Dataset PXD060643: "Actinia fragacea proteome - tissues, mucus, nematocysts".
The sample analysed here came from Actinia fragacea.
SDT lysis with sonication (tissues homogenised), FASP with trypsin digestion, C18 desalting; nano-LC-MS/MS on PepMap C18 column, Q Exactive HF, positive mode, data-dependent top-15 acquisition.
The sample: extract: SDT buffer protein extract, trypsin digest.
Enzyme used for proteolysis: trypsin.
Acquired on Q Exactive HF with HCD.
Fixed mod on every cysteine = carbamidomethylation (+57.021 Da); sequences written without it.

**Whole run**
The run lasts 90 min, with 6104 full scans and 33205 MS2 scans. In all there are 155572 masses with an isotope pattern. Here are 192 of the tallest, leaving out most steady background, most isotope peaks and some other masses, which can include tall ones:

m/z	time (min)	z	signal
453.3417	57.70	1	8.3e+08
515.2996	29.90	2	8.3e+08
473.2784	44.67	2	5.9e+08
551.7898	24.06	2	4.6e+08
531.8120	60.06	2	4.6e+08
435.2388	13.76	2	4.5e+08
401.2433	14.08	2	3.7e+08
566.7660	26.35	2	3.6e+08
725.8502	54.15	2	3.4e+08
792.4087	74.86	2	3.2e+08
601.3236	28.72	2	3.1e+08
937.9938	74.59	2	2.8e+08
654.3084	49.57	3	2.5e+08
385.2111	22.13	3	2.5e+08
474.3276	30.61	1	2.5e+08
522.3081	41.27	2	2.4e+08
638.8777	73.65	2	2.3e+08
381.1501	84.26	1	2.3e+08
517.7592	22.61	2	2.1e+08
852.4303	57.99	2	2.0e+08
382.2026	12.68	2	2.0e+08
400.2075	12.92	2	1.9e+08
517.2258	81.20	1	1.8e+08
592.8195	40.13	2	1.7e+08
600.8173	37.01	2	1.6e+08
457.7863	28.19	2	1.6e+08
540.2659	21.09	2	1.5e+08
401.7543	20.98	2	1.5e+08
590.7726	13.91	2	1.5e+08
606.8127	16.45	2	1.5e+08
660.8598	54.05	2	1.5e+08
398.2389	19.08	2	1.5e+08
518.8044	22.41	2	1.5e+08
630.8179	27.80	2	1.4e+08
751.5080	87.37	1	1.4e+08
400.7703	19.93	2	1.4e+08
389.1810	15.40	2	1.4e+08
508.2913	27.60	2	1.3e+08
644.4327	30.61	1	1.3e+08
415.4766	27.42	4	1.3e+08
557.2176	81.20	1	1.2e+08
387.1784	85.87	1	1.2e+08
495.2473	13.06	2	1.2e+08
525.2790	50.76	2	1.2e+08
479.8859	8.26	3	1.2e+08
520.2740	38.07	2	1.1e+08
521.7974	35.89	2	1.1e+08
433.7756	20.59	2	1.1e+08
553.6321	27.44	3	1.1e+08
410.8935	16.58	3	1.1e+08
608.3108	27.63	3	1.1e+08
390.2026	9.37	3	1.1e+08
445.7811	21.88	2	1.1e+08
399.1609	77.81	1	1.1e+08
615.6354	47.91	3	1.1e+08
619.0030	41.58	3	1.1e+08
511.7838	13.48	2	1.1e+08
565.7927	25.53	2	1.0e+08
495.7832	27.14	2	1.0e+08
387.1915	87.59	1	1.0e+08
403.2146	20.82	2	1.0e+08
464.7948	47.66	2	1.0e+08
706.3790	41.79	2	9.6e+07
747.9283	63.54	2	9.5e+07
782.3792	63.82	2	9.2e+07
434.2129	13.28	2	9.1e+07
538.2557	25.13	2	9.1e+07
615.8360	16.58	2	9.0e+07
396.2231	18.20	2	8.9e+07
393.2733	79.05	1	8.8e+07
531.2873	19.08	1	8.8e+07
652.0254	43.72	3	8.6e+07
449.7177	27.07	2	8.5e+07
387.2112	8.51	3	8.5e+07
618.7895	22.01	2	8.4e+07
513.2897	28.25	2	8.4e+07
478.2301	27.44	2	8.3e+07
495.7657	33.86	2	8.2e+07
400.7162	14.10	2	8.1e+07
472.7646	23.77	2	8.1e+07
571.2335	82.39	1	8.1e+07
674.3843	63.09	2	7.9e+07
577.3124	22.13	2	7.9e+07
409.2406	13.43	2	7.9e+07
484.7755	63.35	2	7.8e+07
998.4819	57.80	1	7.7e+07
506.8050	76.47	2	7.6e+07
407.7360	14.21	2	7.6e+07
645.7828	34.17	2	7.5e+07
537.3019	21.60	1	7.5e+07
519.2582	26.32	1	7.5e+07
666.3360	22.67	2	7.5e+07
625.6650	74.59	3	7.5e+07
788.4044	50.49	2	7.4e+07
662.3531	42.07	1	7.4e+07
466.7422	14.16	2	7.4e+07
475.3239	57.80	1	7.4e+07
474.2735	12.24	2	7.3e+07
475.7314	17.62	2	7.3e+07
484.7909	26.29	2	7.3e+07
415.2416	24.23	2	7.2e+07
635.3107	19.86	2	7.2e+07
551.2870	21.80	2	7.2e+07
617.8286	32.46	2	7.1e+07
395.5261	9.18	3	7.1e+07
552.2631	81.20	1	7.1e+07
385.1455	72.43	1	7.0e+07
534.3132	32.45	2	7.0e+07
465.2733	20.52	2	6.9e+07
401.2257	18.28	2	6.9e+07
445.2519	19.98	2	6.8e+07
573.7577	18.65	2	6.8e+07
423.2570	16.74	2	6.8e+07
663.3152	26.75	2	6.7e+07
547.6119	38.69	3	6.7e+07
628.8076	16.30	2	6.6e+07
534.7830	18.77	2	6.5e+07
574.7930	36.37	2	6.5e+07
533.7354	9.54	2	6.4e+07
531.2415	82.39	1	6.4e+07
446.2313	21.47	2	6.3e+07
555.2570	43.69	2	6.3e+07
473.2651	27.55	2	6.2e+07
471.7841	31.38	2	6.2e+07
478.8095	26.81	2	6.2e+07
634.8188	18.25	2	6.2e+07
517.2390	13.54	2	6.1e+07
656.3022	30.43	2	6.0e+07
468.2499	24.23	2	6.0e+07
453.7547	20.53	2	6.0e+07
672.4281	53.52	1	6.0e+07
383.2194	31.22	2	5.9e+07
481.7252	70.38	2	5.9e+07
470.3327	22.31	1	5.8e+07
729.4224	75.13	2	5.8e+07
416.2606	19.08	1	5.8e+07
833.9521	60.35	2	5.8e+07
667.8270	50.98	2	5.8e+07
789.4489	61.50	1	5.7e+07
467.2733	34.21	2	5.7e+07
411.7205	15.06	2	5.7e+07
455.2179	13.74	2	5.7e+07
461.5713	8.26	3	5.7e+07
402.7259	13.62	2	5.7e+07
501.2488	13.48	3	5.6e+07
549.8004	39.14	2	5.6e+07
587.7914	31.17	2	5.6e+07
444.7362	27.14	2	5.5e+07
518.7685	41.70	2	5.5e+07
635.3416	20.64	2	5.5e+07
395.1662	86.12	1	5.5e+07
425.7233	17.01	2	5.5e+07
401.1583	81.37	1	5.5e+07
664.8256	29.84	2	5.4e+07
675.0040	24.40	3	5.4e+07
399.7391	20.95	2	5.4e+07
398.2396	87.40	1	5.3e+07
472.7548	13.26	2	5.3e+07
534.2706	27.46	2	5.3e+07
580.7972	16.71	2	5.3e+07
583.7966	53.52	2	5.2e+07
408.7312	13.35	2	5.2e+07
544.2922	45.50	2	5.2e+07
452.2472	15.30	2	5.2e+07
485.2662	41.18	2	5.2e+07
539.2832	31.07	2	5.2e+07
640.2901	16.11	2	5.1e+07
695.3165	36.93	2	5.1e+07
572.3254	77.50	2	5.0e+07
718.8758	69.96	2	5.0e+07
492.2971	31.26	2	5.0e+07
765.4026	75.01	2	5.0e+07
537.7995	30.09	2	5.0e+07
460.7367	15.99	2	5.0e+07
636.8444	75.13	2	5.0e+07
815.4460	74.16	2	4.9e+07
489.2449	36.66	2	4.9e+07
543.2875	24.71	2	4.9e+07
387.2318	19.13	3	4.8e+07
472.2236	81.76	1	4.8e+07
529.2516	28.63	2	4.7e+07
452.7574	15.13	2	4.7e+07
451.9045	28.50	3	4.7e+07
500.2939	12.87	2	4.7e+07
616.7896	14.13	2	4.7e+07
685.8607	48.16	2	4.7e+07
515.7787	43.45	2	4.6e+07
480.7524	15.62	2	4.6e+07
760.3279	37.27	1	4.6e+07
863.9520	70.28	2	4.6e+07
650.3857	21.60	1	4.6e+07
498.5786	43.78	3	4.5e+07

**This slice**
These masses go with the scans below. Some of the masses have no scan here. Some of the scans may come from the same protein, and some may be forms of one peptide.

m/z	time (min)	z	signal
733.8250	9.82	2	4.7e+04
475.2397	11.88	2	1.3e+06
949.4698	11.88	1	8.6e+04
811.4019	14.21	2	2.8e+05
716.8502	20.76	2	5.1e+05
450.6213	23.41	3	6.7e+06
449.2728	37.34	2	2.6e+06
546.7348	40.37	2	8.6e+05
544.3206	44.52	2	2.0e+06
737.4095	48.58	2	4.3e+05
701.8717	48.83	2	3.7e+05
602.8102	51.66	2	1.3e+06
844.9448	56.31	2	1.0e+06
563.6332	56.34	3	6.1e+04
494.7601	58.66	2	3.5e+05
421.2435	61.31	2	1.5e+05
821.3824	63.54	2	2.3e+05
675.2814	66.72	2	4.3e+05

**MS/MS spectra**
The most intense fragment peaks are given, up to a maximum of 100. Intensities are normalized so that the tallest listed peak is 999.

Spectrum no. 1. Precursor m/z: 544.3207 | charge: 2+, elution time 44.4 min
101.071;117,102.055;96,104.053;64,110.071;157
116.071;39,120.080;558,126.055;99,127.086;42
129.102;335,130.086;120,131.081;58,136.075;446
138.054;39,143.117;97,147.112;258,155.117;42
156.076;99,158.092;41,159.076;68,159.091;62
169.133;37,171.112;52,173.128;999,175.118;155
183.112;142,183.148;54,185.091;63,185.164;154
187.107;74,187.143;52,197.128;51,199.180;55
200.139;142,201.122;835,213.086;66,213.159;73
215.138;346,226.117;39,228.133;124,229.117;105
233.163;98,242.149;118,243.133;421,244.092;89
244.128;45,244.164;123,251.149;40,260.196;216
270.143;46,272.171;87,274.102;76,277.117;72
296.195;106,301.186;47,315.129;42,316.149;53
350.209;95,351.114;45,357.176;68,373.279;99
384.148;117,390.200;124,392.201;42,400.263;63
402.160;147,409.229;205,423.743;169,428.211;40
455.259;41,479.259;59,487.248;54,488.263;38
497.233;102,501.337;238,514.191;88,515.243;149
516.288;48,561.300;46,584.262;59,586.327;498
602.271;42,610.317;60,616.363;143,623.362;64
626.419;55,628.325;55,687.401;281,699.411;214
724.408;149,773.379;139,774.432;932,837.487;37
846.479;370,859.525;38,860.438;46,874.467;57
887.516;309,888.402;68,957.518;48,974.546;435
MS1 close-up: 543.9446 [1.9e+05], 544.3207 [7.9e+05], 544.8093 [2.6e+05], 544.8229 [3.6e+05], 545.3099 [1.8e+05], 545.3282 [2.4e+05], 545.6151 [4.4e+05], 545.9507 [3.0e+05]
Candidate peptides:
1) ISISADGAILK, 0.99
From: Cilia- and flagella-associated protein 52 (LOC116302368, A0A6P8IKM7, Actinia tenebrosa)
Fragment annotation: y1-H2O 129.10, y1-NH3 130.09, y1 147.11, a2 173.13, b2-H2O 183.11, b2 201.12, int. GAI 242.15, int. ADG 244.09, y2 260.20, int. SAD 274.10, b3-H2O 296.20, int. ADGA 315.13, int. DGAI 357.18, y3 373.28, y10-NH3++ 479.26, y5 501.34, y6 616.36, y7 687.40, y8 774.43, y9 887.52, y10-NH3 957.52, y10 974.55

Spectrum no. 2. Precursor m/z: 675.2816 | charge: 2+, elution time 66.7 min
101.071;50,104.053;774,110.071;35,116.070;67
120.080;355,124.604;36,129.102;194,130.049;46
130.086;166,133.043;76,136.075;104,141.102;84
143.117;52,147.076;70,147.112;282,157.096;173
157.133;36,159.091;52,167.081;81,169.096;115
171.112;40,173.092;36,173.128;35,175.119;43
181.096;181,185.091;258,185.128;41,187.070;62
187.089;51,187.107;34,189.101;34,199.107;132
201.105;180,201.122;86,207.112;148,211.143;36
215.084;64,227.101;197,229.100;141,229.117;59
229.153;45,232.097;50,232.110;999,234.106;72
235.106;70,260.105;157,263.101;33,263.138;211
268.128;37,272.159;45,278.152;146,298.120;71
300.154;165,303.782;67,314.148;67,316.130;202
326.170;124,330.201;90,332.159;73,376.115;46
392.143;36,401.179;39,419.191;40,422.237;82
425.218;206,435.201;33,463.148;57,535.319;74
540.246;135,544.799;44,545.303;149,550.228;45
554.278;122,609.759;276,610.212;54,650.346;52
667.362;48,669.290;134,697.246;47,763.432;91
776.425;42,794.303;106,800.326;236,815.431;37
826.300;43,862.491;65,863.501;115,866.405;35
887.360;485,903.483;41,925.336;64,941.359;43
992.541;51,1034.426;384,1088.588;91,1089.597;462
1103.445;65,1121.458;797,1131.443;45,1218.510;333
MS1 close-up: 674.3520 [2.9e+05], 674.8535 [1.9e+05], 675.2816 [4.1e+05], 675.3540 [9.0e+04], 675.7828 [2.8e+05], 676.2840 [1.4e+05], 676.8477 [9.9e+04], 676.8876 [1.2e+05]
Candidate peptides:
1) MPSFSMEDFMK, 0.99
From: ADP-ribosylation factor-like protein 2-binding protein (LOC116289507, A0A6P8H9U3, Actinia tenebrosa)
Fragment annotation: imm. M 104.05, imm. F 120.08, y1-H2O 129.10, y1-NH3 130.09, y1 147.11, int. PS-CO 157.10, int. PS-H2O 167.08, int. PS 185.09, a2 201.11, int. SF-CO 207.11, b2 229.10, int. SF 235.11, int. DF 263.10, y2 278.15, b3-H2O 298.12, int. PSF-H2O 314.15, b3 316.13, int. PSF 332.16, int. MED 376.12, int. EDF 392.14, int. PSFS 419.19, y3 425.22, int. SMED 463.15, y4 540.25, b5 550.23, y10++ 609.76, y5 669.29, y6 800.33, y7 887.36, b8 925.34, y8 1034.43, y9-H2O 1103.45, y9 1121.46, y10 1218.51
Likely co-fragmented peptide: CVPEVLDIFQK, charge 2, m/z 674.35; its peaks: b2 260.11, y3 422.24, y4 535.32, y5 650.35, y6 763.43, y9 1088.59

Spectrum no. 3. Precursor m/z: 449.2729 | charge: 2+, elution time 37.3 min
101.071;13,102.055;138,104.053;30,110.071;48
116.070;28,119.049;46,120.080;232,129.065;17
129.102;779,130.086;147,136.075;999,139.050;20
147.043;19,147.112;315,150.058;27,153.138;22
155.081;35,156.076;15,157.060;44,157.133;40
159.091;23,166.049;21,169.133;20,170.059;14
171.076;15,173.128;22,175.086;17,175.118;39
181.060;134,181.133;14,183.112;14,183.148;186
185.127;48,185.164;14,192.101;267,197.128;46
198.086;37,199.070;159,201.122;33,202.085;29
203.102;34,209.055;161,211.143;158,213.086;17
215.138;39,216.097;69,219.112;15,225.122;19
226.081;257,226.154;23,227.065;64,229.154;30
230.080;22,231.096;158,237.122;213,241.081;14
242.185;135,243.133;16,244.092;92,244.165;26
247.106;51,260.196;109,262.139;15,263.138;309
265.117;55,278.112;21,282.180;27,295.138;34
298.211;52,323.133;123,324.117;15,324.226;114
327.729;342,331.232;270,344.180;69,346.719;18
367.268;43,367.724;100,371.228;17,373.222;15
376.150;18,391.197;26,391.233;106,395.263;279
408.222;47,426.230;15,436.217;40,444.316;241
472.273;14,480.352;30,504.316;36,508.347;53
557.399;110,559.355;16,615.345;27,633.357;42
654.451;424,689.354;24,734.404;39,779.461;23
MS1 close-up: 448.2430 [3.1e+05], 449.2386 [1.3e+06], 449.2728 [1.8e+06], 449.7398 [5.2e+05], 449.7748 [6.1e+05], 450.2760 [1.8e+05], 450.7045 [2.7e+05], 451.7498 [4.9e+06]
Candidate peptides:
1) ENPLIAIK, 0.99
From: RNA-binding protein 25-like isoform X1 (LOC116309075, A0A6P8J6Q8, Actinia tenebrosa)
Fragment annotation: a1 102.06, y1-H2O 129.10, y1-NH3 130.09, y1 147.11, a2 216.10, b2-H2O 226.08, b2-NH3 227.07, y2-H2O 242.19, b2 244.09, y2 260.20, int. LIA 298.21, b3-H2O 323.13, b3-NH3 324.12, int. PLI 324.23, y6++ 327.73, y3 331.23, int. PLIA 395.26, b4-H2O 436.22, y4 444.32, int. PLIAI 508.35, y5 557.40, y6 654.45, b7-NH3 734.40

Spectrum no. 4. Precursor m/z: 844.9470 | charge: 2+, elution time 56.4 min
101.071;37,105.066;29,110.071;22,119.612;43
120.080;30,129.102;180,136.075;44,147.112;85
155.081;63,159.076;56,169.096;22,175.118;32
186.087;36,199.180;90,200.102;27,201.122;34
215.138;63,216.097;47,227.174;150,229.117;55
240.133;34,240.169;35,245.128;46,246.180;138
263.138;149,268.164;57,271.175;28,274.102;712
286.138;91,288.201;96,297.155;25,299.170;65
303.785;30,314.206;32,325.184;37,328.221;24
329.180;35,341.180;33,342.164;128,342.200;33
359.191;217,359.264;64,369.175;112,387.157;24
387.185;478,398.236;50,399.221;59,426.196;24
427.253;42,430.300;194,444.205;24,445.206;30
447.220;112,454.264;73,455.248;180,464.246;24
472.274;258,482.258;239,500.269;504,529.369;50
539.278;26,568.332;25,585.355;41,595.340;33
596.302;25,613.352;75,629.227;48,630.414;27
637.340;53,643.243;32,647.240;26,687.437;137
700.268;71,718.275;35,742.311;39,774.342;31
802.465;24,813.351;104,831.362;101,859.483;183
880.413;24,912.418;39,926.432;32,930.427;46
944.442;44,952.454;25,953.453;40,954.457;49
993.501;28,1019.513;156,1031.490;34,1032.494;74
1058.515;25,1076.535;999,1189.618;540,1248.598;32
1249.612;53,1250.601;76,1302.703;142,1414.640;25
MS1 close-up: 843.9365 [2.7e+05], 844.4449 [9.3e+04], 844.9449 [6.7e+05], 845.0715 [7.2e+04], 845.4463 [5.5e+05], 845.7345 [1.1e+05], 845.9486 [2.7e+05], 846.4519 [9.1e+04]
Candidate peptides:
1) TGDLLIGCGN(+0.98)GTVAIVK, 0.99
From: Cilia- and flagella-associated protein 52 (LOC116302368, A0A6P8IKM7, Actinia tenebrosa)
Fragment annotation: y1-H2O 129.10, y1 147.11, b2 159.08, int. LL-CO 199.18, int. TV 201.12, int. LL 227.17, int. DL 229.12, y2 246.18, b3 274.10, int. GDL 286.14, int. GTVA 329.18, int. DLL 342.20, a4 359.19, y3 359.26, b4-H2O 369.18, b4 387.19, int. GDLL 399.22, y4 430.30, a5 472.27, b5-H2O 482.26, b5 500.27, y5 529.37, a6 585.36, b6-H2O 595.34, b6 613.35, y6 630.41, y7 687.44, y8 802.47, y9 859.48, y10 1019.51, y11-H2O 1058.52, y11 1076.54, y12 1189.62, y13 1302.70

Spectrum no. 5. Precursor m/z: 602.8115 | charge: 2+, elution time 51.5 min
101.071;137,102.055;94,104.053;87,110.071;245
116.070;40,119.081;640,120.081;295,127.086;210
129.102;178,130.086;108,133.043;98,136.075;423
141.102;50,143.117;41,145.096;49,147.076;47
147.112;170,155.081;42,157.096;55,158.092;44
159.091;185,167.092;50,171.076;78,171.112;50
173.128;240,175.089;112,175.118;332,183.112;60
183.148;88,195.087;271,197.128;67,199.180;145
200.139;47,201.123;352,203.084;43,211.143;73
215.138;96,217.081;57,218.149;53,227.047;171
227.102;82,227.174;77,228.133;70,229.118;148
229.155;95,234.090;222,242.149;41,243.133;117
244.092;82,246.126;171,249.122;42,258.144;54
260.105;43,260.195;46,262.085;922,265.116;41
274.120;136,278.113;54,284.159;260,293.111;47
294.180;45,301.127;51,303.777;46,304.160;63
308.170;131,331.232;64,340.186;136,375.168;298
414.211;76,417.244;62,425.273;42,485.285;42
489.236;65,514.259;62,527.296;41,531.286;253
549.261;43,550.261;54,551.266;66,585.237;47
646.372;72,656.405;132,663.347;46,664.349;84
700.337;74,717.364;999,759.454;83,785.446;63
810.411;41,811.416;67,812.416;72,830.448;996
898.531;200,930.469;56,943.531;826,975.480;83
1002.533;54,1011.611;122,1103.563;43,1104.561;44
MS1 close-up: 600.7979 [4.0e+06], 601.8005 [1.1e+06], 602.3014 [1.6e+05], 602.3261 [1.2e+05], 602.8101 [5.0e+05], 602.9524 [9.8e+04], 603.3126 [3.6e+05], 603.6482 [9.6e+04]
Candidate peptides:
1) TCIIWNLER, 0.99
From: Cilia- and flagella-associated protein 52 (LOC116302368, A0A6P8IKM7, Actinia tenebrosa)
Fragment annotation: imm. E 102.06, imm. C(cam) 133.04, y1-NH3 158.09, imm. W 159.09, y1 175.12, a2 234.09, b2 262.09, y2 304.16, b3 375.17, int. IWN 414.21, y3 417.24, y4-NH3 514.26, int. IIWN 527.30, y4 531.29, y5-NH3 700.34, y5 717.36, y6 830.45, y7 943.53, y8 1103.56, y8 13C 1104.56

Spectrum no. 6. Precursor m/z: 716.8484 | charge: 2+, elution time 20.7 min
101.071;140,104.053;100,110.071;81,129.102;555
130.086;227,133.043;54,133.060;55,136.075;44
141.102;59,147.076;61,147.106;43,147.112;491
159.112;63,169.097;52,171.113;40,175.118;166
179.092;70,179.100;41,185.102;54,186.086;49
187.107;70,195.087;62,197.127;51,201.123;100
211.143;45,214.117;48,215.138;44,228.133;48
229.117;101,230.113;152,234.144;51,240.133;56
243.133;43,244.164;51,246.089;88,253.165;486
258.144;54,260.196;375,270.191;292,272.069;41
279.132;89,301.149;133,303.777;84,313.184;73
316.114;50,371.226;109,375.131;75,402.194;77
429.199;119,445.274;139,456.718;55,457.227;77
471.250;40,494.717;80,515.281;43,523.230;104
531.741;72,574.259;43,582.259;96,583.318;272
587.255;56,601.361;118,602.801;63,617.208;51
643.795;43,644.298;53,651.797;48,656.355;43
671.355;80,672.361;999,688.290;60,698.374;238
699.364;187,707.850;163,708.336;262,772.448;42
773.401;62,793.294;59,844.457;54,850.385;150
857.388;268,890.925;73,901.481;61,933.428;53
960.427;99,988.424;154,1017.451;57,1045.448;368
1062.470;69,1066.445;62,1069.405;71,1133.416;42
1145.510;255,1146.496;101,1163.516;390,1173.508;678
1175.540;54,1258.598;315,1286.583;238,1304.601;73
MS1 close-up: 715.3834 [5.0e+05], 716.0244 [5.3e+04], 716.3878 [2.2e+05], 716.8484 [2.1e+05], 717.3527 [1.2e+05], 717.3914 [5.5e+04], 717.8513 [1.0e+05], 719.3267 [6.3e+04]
Candidate peptides:
1) IRPTDCNMGQLK, 0.85
From: Cilia- and flagella-associated protein 52 (LOC116302368, A0A6P8IKM7, Actinia tenebrosa)
Fragment annotation: imm. Q 101.07, imm. M 104.05, y1-H2O 129.10, y1-NH3 130.09, imm. C(cam) 133.04, y1 147.11, int. GQ 186.09, int. NM 246.09, b2-NH3 253.17, y2 260.20, b2 270.19, y3-NH3 371.23, b7++ 429.20, y4 445.27, b8++ 494.72, b9++ 523.23, y10++ 582.26, b5 583.32, b10++ 587.26, b11++ 643.80, b11++ 13C 644.30, y11-NH3++ 651.80, parent-H2O++ 707.85, parent-NH3++ 708.34, y7 850.39, b7 857.39, a8 960.43, b8 988.42, a9 1017.45, b9 1045.45, y10-H2O 1145.51, y10-NH3 1146.50, y10 1163.52, b10 1173.51, a11 1258.60, b11 1286.58

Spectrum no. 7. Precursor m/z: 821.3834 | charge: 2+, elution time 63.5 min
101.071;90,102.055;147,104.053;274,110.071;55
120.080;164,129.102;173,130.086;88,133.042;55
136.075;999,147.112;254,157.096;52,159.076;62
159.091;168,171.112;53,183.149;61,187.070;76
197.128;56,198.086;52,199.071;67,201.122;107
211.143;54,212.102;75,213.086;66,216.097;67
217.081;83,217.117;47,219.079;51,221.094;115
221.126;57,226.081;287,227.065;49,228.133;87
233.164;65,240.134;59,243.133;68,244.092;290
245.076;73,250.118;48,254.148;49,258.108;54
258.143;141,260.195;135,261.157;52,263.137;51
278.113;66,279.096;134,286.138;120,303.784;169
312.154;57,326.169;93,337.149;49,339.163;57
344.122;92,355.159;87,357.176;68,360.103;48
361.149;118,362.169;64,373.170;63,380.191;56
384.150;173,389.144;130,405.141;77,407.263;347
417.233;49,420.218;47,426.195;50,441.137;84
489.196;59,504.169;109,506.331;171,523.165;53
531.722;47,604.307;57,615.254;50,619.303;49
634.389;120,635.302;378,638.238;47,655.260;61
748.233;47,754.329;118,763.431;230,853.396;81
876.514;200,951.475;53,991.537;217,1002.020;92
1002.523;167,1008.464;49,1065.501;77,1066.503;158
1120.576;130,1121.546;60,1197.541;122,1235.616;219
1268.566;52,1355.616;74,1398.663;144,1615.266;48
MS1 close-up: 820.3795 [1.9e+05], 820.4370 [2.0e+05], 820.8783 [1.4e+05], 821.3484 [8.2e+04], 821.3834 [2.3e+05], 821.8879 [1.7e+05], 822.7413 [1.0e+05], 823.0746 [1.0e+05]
Candidate peptides:
1) ENYDEDIEQVFIK, 0.99
From: Myelin transcription factor 1-like protein (LOC116295369, A0A6P8HUE4, Actinia tenebrosa)
Fragment annotation: imm. Q 101.07, a1 102.06, imm. F 120.08, y1-H2O 129.10, y1-NH3 130.09, imm. Y 136.08, y1 147.11, a2 216.10, int. DE-CO 217.08, b2-H2O 226.08, b2-NH3 227.07, int. QV 228.13, int. FI-CO 233.16, int. IE 243.13, b2 244.09, int. DE 245.08, int. NY-CO 250.12, int. EQ 258.11, y2 260.20, int. FI 261.16, int. NY 278.11, int. YD 279.10, int. EQV-H2O 339.16, int. EQV 357.18, int. DED 360.10, b3-H2O 389.14, y3 407.26, b4-H2O 504.17, y4 506.33, int. YDED 523.17, y5 634.39, b6-H2O 748.23, y6 763.43, y7 876.51, y8 991.54, y9 1120.58, y10 1235.62, y11 1398.66

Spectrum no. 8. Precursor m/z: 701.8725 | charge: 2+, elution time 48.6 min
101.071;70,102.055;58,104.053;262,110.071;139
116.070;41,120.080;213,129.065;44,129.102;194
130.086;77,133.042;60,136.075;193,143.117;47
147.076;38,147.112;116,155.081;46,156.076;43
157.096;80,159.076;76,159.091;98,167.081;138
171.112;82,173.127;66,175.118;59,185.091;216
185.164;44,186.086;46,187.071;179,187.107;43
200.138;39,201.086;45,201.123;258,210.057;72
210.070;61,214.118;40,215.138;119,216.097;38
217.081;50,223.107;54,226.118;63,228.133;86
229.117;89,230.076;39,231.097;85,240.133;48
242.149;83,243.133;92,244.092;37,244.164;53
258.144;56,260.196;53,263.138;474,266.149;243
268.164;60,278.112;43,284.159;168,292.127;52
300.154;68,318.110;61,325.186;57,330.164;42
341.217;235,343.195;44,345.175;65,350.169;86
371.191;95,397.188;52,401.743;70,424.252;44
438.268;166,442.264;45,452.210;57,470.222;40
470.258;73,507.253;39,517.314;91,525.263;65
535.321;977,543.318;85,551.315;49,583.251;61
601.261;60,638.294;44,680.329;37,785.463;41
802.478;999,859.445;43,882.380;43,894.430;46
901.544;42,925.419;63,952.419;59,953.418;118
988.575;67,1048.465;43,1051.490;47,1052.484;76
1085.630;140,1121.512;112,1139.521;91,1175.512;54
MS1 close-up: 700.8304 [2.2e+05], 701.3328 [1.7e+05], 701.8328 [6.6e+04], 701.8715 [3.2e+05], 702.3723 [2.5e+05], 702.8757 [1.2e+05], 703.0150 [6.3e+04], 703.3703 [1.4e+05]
Candidate peptides:
1) GEMPSVPGIPPPPK, 0.99
From: PTB domain-containing engulfment adapter protein 1-like (LOC116295483, A0A6P8HV28, Actinia tenebrosa)
Fragment annotation: imm. E 102.06, imm. M 104.05, y1-H2O 129.10, y1-NH3 130.09, y1 147.11, a2 159.08, b2 187.07, y2 244.16, int. PSV-H2O 266.15, int. PGI 268.16, int. PSV 284.16, b3 318.11, y3 341.22, y8++ 401.74, y4 438.27, y5 535.32, y11++ 543.32, int. PSVPGI 551.32, b6-H2O 583.25, b6 601.26, y8 802.48, y9 901.54, y10 988.58, y11 1085.63

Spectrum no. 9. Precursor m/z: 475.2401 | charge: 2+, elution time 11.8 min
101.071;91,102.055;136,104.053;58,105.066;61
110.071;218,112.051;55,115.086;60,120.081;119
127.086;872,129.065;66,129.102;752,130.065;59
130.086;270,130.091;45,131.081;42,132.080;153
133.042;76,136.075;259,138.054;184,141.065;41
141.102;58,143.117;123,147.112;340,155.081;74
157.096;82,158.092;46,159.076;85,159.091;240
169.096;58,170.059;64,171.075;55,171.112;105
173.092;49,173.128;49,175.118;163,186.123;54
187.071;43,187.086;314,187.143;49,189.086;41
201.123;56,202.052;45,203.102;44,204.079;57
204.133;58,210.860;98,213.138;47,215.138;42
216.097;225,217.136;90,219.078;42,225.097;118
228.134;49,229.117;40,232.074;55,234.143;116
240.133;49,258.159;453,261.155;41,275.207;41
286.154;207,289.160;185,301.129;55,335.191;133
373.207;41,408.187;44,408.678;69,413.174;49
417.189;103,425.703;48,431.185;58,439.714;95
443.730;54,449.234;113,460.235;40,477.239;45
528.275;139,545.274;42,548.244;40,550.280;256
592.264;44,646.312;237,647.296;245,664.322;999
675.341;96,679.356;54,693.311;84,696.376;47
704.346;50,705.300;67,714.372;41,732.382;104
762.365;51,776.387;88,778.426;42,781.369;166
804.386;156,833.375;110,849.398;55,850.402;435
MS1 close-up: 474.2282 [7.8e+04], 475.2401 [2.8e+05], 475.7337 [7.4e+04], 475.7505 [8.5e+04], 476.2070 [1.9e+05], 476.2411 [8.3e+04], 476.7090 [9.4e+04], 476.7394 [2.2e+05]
Candidate peptides:
1) VWNTNTSK, 0.99
From: Cilia- and flagella-associated protein 52 (LOC116302368, A0A6P8IKM7, Actinia tenebrosa)
Fragment annotation: y1-H2O 129.10, y1-NH3 130.09, y1 147.11, imm. W 159.09, y2 234.14, a2 258.16, b2 286.15, y3 335.19, y7-NH3++ 417.19, y7++ 425.70, int. NTNT 431.19, y4 449.23, y5 550.28, y6-H2O 646.31, y6-NH3 647.30, y6 664.32, y7-NH3 833.38, y7 850.40

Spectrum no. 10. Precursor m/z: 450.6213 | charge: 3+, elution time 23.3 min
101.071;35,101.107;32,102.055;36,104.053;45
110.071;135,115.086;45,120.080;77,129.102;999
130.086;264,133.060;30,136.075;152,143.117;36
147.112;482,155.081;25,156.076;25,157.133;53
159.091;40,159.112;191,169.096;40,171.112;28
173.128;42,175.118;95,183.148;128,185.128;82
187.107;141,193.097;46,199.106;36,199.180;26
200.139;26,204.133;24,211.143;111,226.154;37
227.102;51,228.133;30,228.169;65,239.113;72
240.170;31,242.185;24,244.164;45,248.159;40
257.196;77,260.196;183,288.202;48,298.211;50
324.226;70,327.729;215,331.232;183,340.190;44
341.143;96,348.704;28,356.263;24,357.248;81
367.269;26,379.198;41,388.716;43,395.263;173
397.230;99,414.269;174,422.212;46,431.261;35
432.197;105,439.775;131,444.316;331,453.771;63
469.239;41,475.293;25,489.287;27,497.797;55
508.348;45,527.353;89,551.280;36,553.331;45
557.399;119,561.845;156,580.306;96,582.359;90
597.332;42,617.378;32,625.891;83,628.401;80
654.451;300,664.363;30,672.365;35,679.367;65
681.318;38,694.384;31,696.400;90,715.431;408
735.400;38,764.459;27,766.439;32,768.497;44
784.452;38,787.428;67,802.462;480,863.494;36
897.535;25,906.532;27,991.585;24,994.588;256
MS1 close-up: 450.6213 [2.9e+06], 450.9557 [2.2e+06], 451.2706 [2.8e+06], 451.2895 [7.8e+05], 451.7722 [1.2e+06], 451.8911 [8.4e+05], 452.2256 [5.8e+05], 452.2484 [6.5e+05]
Relative to scan 3, this peptide measures about 452.31 Da heavier. The peaks in common include scan 3's y1, y2, y3, y4, y5, y6 and y6++. Shifted by that mass: that scan's b2 to 696.40 (b6 here).
Candidate peptides:
1) VKKPENPLIAIK, 0.99
From: RNA-binding protein 25-like isoform X1 (LOC116309075, A0A6P8J6Q8, Actinia tenebrosa)
Fragment annotation: imm. K 101.11, imm. E 102.06, y1-H2O 129.10, y1-NH3 130.09, y1 147.11, b2-NH3 211.14, b2 228.17, y2-H2O 242.19, y2 260.20, int. LIA 298.21, int. PLI 324.23, y6++ 327.73, y3 331.23, b6-NH3++ 340.19, int. PEN 341.14, b6++ 348.70, b3 356.26, b7-NH3++ 388.72, int. PLIA 395.26, b7++ 397.23, y4 444.32, b8++ 453.77, int. KPEN 469.24, y9-NH3++ 489.29, y9++ 497.80, int. PLIAI 508.35, int. PENPL 551.28, y10-NH3++ 553.33, y5 557.40, y10++ 561.85, b5 582.36, y11-NH3++ 617.38, y11++ 625.89, y6 654.45, int. PENPLI 664.36, b6-NH3 679.37, b6 696.40, y7 768.50, y8 897.54, b8 906.53, y9 994.59

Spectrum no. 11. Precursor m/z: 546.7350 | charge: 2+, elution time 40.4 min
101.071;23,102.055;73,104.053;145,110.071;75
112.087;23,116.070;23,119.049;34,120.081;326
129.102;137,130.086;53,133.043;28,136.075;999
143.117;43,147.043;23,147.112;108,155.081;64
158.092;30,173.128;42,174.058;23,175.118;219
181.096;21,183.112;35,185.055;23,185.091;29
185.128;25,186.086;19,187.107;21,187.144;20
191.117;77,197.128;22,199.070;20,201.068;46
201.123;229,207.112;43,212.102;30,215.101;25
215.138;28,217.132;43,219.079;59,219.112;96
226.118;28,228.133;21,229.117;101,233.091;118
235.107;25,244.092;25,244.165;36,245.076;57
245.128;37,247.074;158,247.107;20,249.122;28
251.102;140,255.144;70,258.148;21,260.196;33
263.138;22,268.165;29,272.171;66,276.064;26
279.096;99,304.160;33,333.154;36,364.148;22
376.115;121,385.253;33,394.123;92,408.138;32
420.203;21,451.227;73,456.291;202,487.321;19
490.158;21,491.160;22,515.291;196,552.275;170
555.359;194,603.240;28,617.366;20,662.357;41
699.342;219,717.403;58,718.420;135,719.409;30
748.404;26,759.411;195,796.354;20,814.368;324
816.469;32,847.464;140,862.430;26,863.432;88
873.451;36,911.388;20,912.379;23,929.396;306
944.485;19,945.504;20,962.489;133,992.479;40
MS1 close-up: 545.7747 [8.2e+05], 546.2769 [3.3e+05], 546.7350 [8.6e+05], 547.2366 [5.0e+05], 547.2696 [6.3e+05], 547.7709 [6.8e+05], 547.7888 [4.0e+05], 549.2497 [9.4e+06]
Candidate peptides:
1) YDDFTFER, 0.99
From: Cilia- and flagella-associated protein 52 (LOC116302368, A0A6P8IKM7, Actinia tenebrosa)
Fragment annotation: imm. E 102.06, imm. R-NH3 112.09, imm. F 120.08, imm. Y 136.08, y1-NH3 158.09, y1 175.12, int. FT 249.12, a2 251.10, b2 279.10, y2 304.16, int. DFT 364.15, b3-H2O 376.12, b3 394.12, y3 451.23, y4 552.28, y5 699.34, y6-H2O 796.35, y6 814.37, y7-H2O 911.39, y7 929.40

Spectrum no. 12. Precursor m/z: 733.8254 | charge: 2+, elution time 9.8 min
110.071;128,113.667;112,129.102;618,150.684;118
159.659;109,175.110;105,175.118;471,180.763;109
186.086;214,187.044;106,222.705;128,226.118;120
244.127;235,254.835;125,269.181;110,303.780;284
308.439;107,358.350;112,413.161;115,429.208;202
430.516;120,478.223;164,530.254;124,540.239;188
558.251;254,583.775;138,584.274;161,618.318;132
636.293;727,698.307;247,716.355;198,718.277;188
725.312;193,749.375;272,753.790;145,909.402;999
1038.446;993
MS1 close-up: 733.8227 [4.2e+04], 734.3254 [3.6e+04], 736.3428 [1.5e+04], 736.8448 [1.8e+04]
Candidate peptides:
1) ANDKECISASTDR, 0.99
From: Cilia- and flagella-associated protein 52 (LOC116302368, A0A6P8IKM7, Actinia tenebrosa)
Fragment annotation: y1 175.12, b2 186.09, int. DK 244.13, b4 429.21, y4 478.22, a5 530.25, b5-H2O 540.24, b5 558.25, y10++ 583.78, y10++ 13C 584.27, y6 636.29, y12++ 698.31, b6 718.28, parent-NH3++ 725.31, y7 749.38, y8 909.40, y9 1038.45

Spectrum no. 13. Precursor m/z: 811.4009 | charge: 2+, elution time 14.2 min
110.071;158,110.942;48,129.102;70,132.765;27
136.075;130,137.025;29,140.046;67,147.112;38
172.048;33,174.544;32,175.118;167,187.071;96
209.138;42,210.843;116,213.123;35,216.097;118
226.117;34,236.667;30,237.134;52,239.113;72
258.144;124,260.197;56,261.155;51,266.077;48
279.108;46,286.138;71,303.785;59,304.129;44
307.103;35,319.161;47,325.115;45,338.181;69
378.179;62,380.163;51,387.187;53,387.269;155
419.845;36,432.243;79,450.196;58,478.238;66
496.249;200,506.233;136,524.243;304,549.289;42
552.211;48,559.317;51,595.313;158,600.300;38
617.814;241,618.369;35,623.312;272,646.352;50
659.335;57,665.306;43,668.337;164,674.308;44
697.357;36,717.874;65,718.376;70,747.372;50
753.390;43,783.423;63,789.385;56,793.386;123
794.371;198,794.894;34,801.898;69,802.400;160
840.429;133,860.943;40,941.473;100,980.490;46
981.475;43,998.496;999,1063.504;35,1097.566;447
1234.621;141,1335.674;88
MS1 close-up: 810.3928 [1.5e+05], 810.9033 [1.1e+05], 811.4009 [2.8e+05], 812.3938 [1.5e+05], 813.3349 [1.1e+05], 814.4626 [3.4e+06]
Candidate peptides:
1) GEVTHVGTGHSGDIVR isolated at M+1, 0.90
From: Cilia- and flagella-associated protein 52 (LOC116302368, A0A6P8IKM7, Actinia tenebrosa)
Fragment annotation: imm. H 110.07, y1 175.12, b2 187.07, int. HV-CO 209.14, int. GTG 216.10, int. HV 237.13, int. TH 239.11, a3 258.14, b3 286.14, int. VTH 338.18, b4 387.19, y3 387.27, a5 496.25, b5-H2O 506.23, b5 524.24, y11++ 549.29, y5 559.32, a6 595.31, y12++ 617.81, b6 623.31, y6 646.35, y13-H2O++ 659.34, b14-H2O++ 665.31, y13++ 668.34, b14++ 674.31, y14++ 717.87, y14++ 13C 718.38, parent-H2O++ 801.90, parent-NH3++ 802.40, y8 840.43, y9 941.47, y10-H2O 980.49, y10-NH3 981.48, y10 998.50, y11 1097.57, y12 1234.62, y13 1335.67

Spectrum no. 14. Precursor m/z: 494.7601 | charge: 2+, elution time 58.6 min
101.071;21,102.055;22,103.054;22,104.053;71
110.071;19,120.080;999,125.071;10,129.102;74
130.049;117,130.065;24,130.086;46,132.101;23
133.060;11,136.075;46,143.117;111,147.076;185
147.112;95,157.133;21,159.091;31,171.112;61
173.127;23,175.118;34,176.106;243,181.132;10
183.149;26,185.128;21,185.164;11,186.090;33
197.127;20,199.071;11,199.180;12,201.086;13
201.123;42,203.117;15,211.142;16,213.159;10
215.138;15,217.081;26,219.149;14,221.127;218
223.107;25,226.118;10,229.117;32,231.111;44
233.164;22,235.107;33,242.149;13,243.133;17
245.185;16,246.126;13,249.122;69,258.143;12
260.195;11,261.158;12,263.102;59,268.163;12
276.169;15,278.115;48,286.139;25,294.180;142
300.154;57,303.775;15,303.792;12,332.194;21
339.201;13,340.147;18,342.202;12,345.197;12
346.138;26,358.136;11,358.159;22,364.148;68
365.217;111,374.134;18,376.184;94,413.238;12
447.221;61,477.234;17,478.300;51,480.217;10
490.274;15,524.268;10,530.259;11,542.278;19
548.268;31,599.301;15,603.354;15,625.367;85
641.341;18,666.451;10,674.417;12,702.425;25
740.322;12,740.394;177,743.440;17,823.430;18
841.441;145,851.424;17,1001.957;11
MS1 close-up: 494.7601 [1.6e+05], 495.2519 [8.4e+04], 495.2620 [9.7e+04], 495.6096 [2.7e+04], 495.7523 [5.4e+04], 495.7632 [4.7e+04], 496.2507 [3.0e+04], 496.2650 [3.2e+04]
Candidate peptides:
1) FTDFLAFK, 0.99
From: ADP-ribosylation factor-like protein 2-binding protein (LOC116289507, A0A6P8H9U3, Actinia tenebrosa)
Fragment annotation: imm. F 120.08, y1-H2O 129.10, y1-NH3 130.09, y1 147.11, int. LA-CO 157.13, int. LA 185.13, int. TD-H2O 199.07, int. TD 217.08, a2 221.13, b2-H2O 231.11, int. FL-CO 233.16, int. DF-CO 235.11, b2 249.12, int. FL 261.16, int. DF 263.10, y2-H2O 276.17, y2 294.18, int. FLA 332.19, b3-H2O 346.14, b3 364.15, y3 365.22, int. DFL 376.18, int. DFLA 447.22, int. TDFL 477.23, y4 478.30, y5 625.37, y6 740.39, y7-H2O 823.43, y7 841.44

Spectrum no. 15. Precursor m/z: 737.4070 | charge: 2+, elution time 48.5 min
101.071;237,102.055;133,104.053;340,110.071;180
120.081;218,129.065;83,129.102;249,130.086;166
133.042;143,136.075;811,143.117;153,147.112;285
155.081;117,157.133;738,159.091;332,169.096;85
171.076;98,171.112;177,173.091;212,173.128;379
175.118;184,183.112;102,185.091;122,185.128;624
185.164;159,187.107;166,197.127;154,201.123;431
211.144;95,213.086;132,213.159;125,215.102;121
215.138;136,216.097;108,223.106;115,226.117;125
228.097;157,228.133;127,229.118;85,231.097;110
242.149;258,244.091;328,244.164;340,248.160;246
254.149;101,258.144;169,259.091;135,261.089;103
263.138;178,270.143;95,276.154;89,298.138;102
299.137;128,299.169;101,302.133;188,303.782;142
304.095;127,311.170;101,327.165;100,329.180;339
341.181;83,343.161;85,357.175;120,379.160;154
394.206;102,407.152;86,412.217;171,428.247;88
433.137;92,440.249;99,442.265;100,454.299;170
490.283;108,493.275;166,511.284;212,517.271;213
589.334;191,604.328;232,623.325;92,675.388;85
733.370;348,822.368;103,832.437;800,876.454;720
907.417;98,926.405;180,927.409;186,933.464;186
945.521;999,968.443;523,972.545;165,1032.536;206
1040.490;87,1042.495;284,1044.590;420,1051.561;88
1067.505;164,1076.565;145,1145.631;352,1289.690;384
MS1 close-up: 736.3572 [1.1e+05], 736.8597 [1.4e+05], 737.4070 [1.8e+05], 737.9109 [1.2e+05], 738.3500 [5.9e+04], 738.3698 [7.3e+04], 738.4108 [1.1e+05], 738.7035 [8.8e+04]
Candidate peptides:
1) ALGSTVIVENLETK, 0.99
From: Cilia- and flagella-associated protein 52 (LOC116302368, A0A6P8IKM7, Actinia tenebrosa)
Fragment annotation: imm. E 102.06, y1-H2O 129.10, y1-NH3 130.09, y1 147.11, a2 157.13, b2 185.13, b3 242.15, y2 248.16, int. LGS 258.14, b4-H2O 311.17, b4 329.18, int. VEN 343.16, int. ENL 357.18, b5-H2O 412.22, y4 490.28, b6-H2O 511.28, y5 604.33, y6 733.37, y7 832.44, y8 945.52, y9 1044.59, y10 1145.63, y12 1289.69

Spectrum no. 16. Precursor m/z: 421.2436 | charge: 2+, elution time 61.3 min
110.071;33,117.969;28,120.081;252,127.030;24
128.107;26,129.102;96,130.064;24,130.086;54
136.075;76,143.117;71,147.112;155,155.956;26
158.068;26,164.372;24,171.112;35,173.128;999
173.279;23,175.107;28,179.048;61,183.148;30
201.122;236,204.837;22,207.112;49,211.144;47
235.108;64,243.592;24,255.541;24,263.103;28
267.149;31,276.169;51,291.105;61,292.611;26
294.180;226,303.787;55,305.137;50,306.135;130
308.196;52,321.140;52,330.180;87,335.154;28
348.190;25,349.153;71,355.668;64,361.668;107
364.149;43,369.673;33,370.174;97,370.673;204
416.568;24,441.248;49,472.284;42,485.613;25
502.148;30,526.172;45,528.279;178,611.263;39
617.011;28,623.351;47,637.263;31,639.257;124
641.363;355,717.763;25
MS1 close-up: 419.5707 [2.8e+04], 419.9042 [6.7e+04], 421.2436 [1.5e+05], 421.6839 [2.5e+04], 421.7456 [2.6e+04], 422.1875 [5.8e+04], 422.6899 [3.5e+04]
Candidate peptides:
1) SLLSFFK, 0.85
From: COMM domain-containing protein 7-like (LOC116295787, A0A6P8I3T3, Actinia tenebrosa)
Fragment annotation: imm. F 120.08, y1-H2O 129.10, y1-NH3 130.09, y1 147.11, a2 173.13, b2 201.12, int. SF-CO 207.11, int. SF 235.11, y2-H2O 276.17, y2 294.18, int. LSF-H2O 330.18, int. LSF 348.19, y3 441.25, y4 528.28, y5-H2O 623.35, y5 641.36

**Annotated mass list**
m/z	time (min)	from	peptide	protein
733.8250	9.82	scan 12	ANDKECISASTDR	Cilia- and flagella-associated protein 52 (A0A6P8IKM7)
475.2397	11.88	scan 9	VWNTNTSK	Cilia- and flagella-associated protein 52 (A0A6P8IKM7)
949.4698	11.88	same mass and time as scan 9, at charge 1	VWNTNTSK	Cilia- and flagella-associated protein 52 (A0A6P8IKM7)
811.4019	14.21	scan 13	GEVTHVGTGHSGDIVR isolated at M+1	Cilia- and flagella-associated protein 52 (A0A6P8IKM7)
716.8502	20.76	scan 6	IRPTDCNMGQLK	Cilia- and flagella-associated protein 52 (A0A6P8IKM7)
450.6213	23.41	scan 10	VKKPENPLIAIK	RNA-binding protein 25-like isoform X1 (A0A6P8J6Q8)
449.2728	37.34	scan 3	ENPLIAIK	RNA-binding protein 25-like isoform X1 (A0A6P8J6Q8)
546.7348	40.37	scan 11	YDDFTFER	Cilia- and flagella-associated protein 52 (A0A6P8IKM7)
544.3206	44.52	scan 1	ISISADGAILK	Cilia- and flagella-associated protein 52 (A0A6P8IKM7)
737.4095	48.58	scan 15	ALGSTVIVENLETK	Cilia- and flagella-associated protein 52 (A0A6P8IKM7)
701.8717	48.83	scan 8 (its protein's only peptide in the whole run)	GEMPSVPGIPPPPK	PTB domain-containing engulfment adapter protein 1-like (A0A6P8HV28) (rests on one peptide)
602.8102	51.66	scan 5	TCIIWNLER	Cilia- and flagella-associated protein 52 (A0A6P8IKM7)
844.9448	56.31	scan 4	TGDLLIGCGN(+0.98)GTVAIVK	Cilia- and flagella-associated protein 52 (A0A6P8IKM7)
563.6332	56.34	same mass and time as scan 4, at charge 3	TGDLLIGCGN(+0.98)GTVAIVK	Cilia- and flagella-associated protein 52 (A0A6P8IKM7)
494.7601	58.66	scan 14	FTDFLAFK	ADP-ribosylation factor-like protein 2-binding protein (A0A6P8H9U3)
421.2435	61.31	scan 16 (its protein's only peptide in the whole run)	SLLSFFK	COMM domain-containing protein 7-like (A0A6P8I3T3) (rests on one peptide)
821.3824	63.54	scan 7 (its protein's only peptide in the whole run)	ENYDEDIEQVFIK	Myelin transcription factor 1-like protein (A0A6P8HUE4) (rests on one peptide)
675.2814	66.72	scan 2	MPSFSMEDFMK	ADP-ribosylation factor-like protein 2-binding protein (A0A6P8H9U3)

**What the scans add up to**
- Scans 1, 4, 5, 6, 9, 11, 12, 13 and 15: 9 peptides of Cilia- and flagella-associated protein 52 (LOC116302368, A0A6P8IKM7, Actinia tenebrosa). These scans cover residues 44-57, 196-207, 263-279, 326-333, 365-372, 481-502, 587-602 and 613-623 of its 628 residues.
- Scans 2 and 14: 2 peptides of ADP-ribosylation factor-like protein 2-binding protein (LOC116289507, A0A6P8H9U3, Actinia tenebrosa). These scans cover residues 89-99 and 119-126 of its 185 residues.
- Scans 3 and 10: 2 peptides of RNA-binding protein 25-like isoform X1 (LOC116309075, A0A6P8J6Q8, Actinia tenebrosa). These scans cover residues 354-365 of its 441 residues.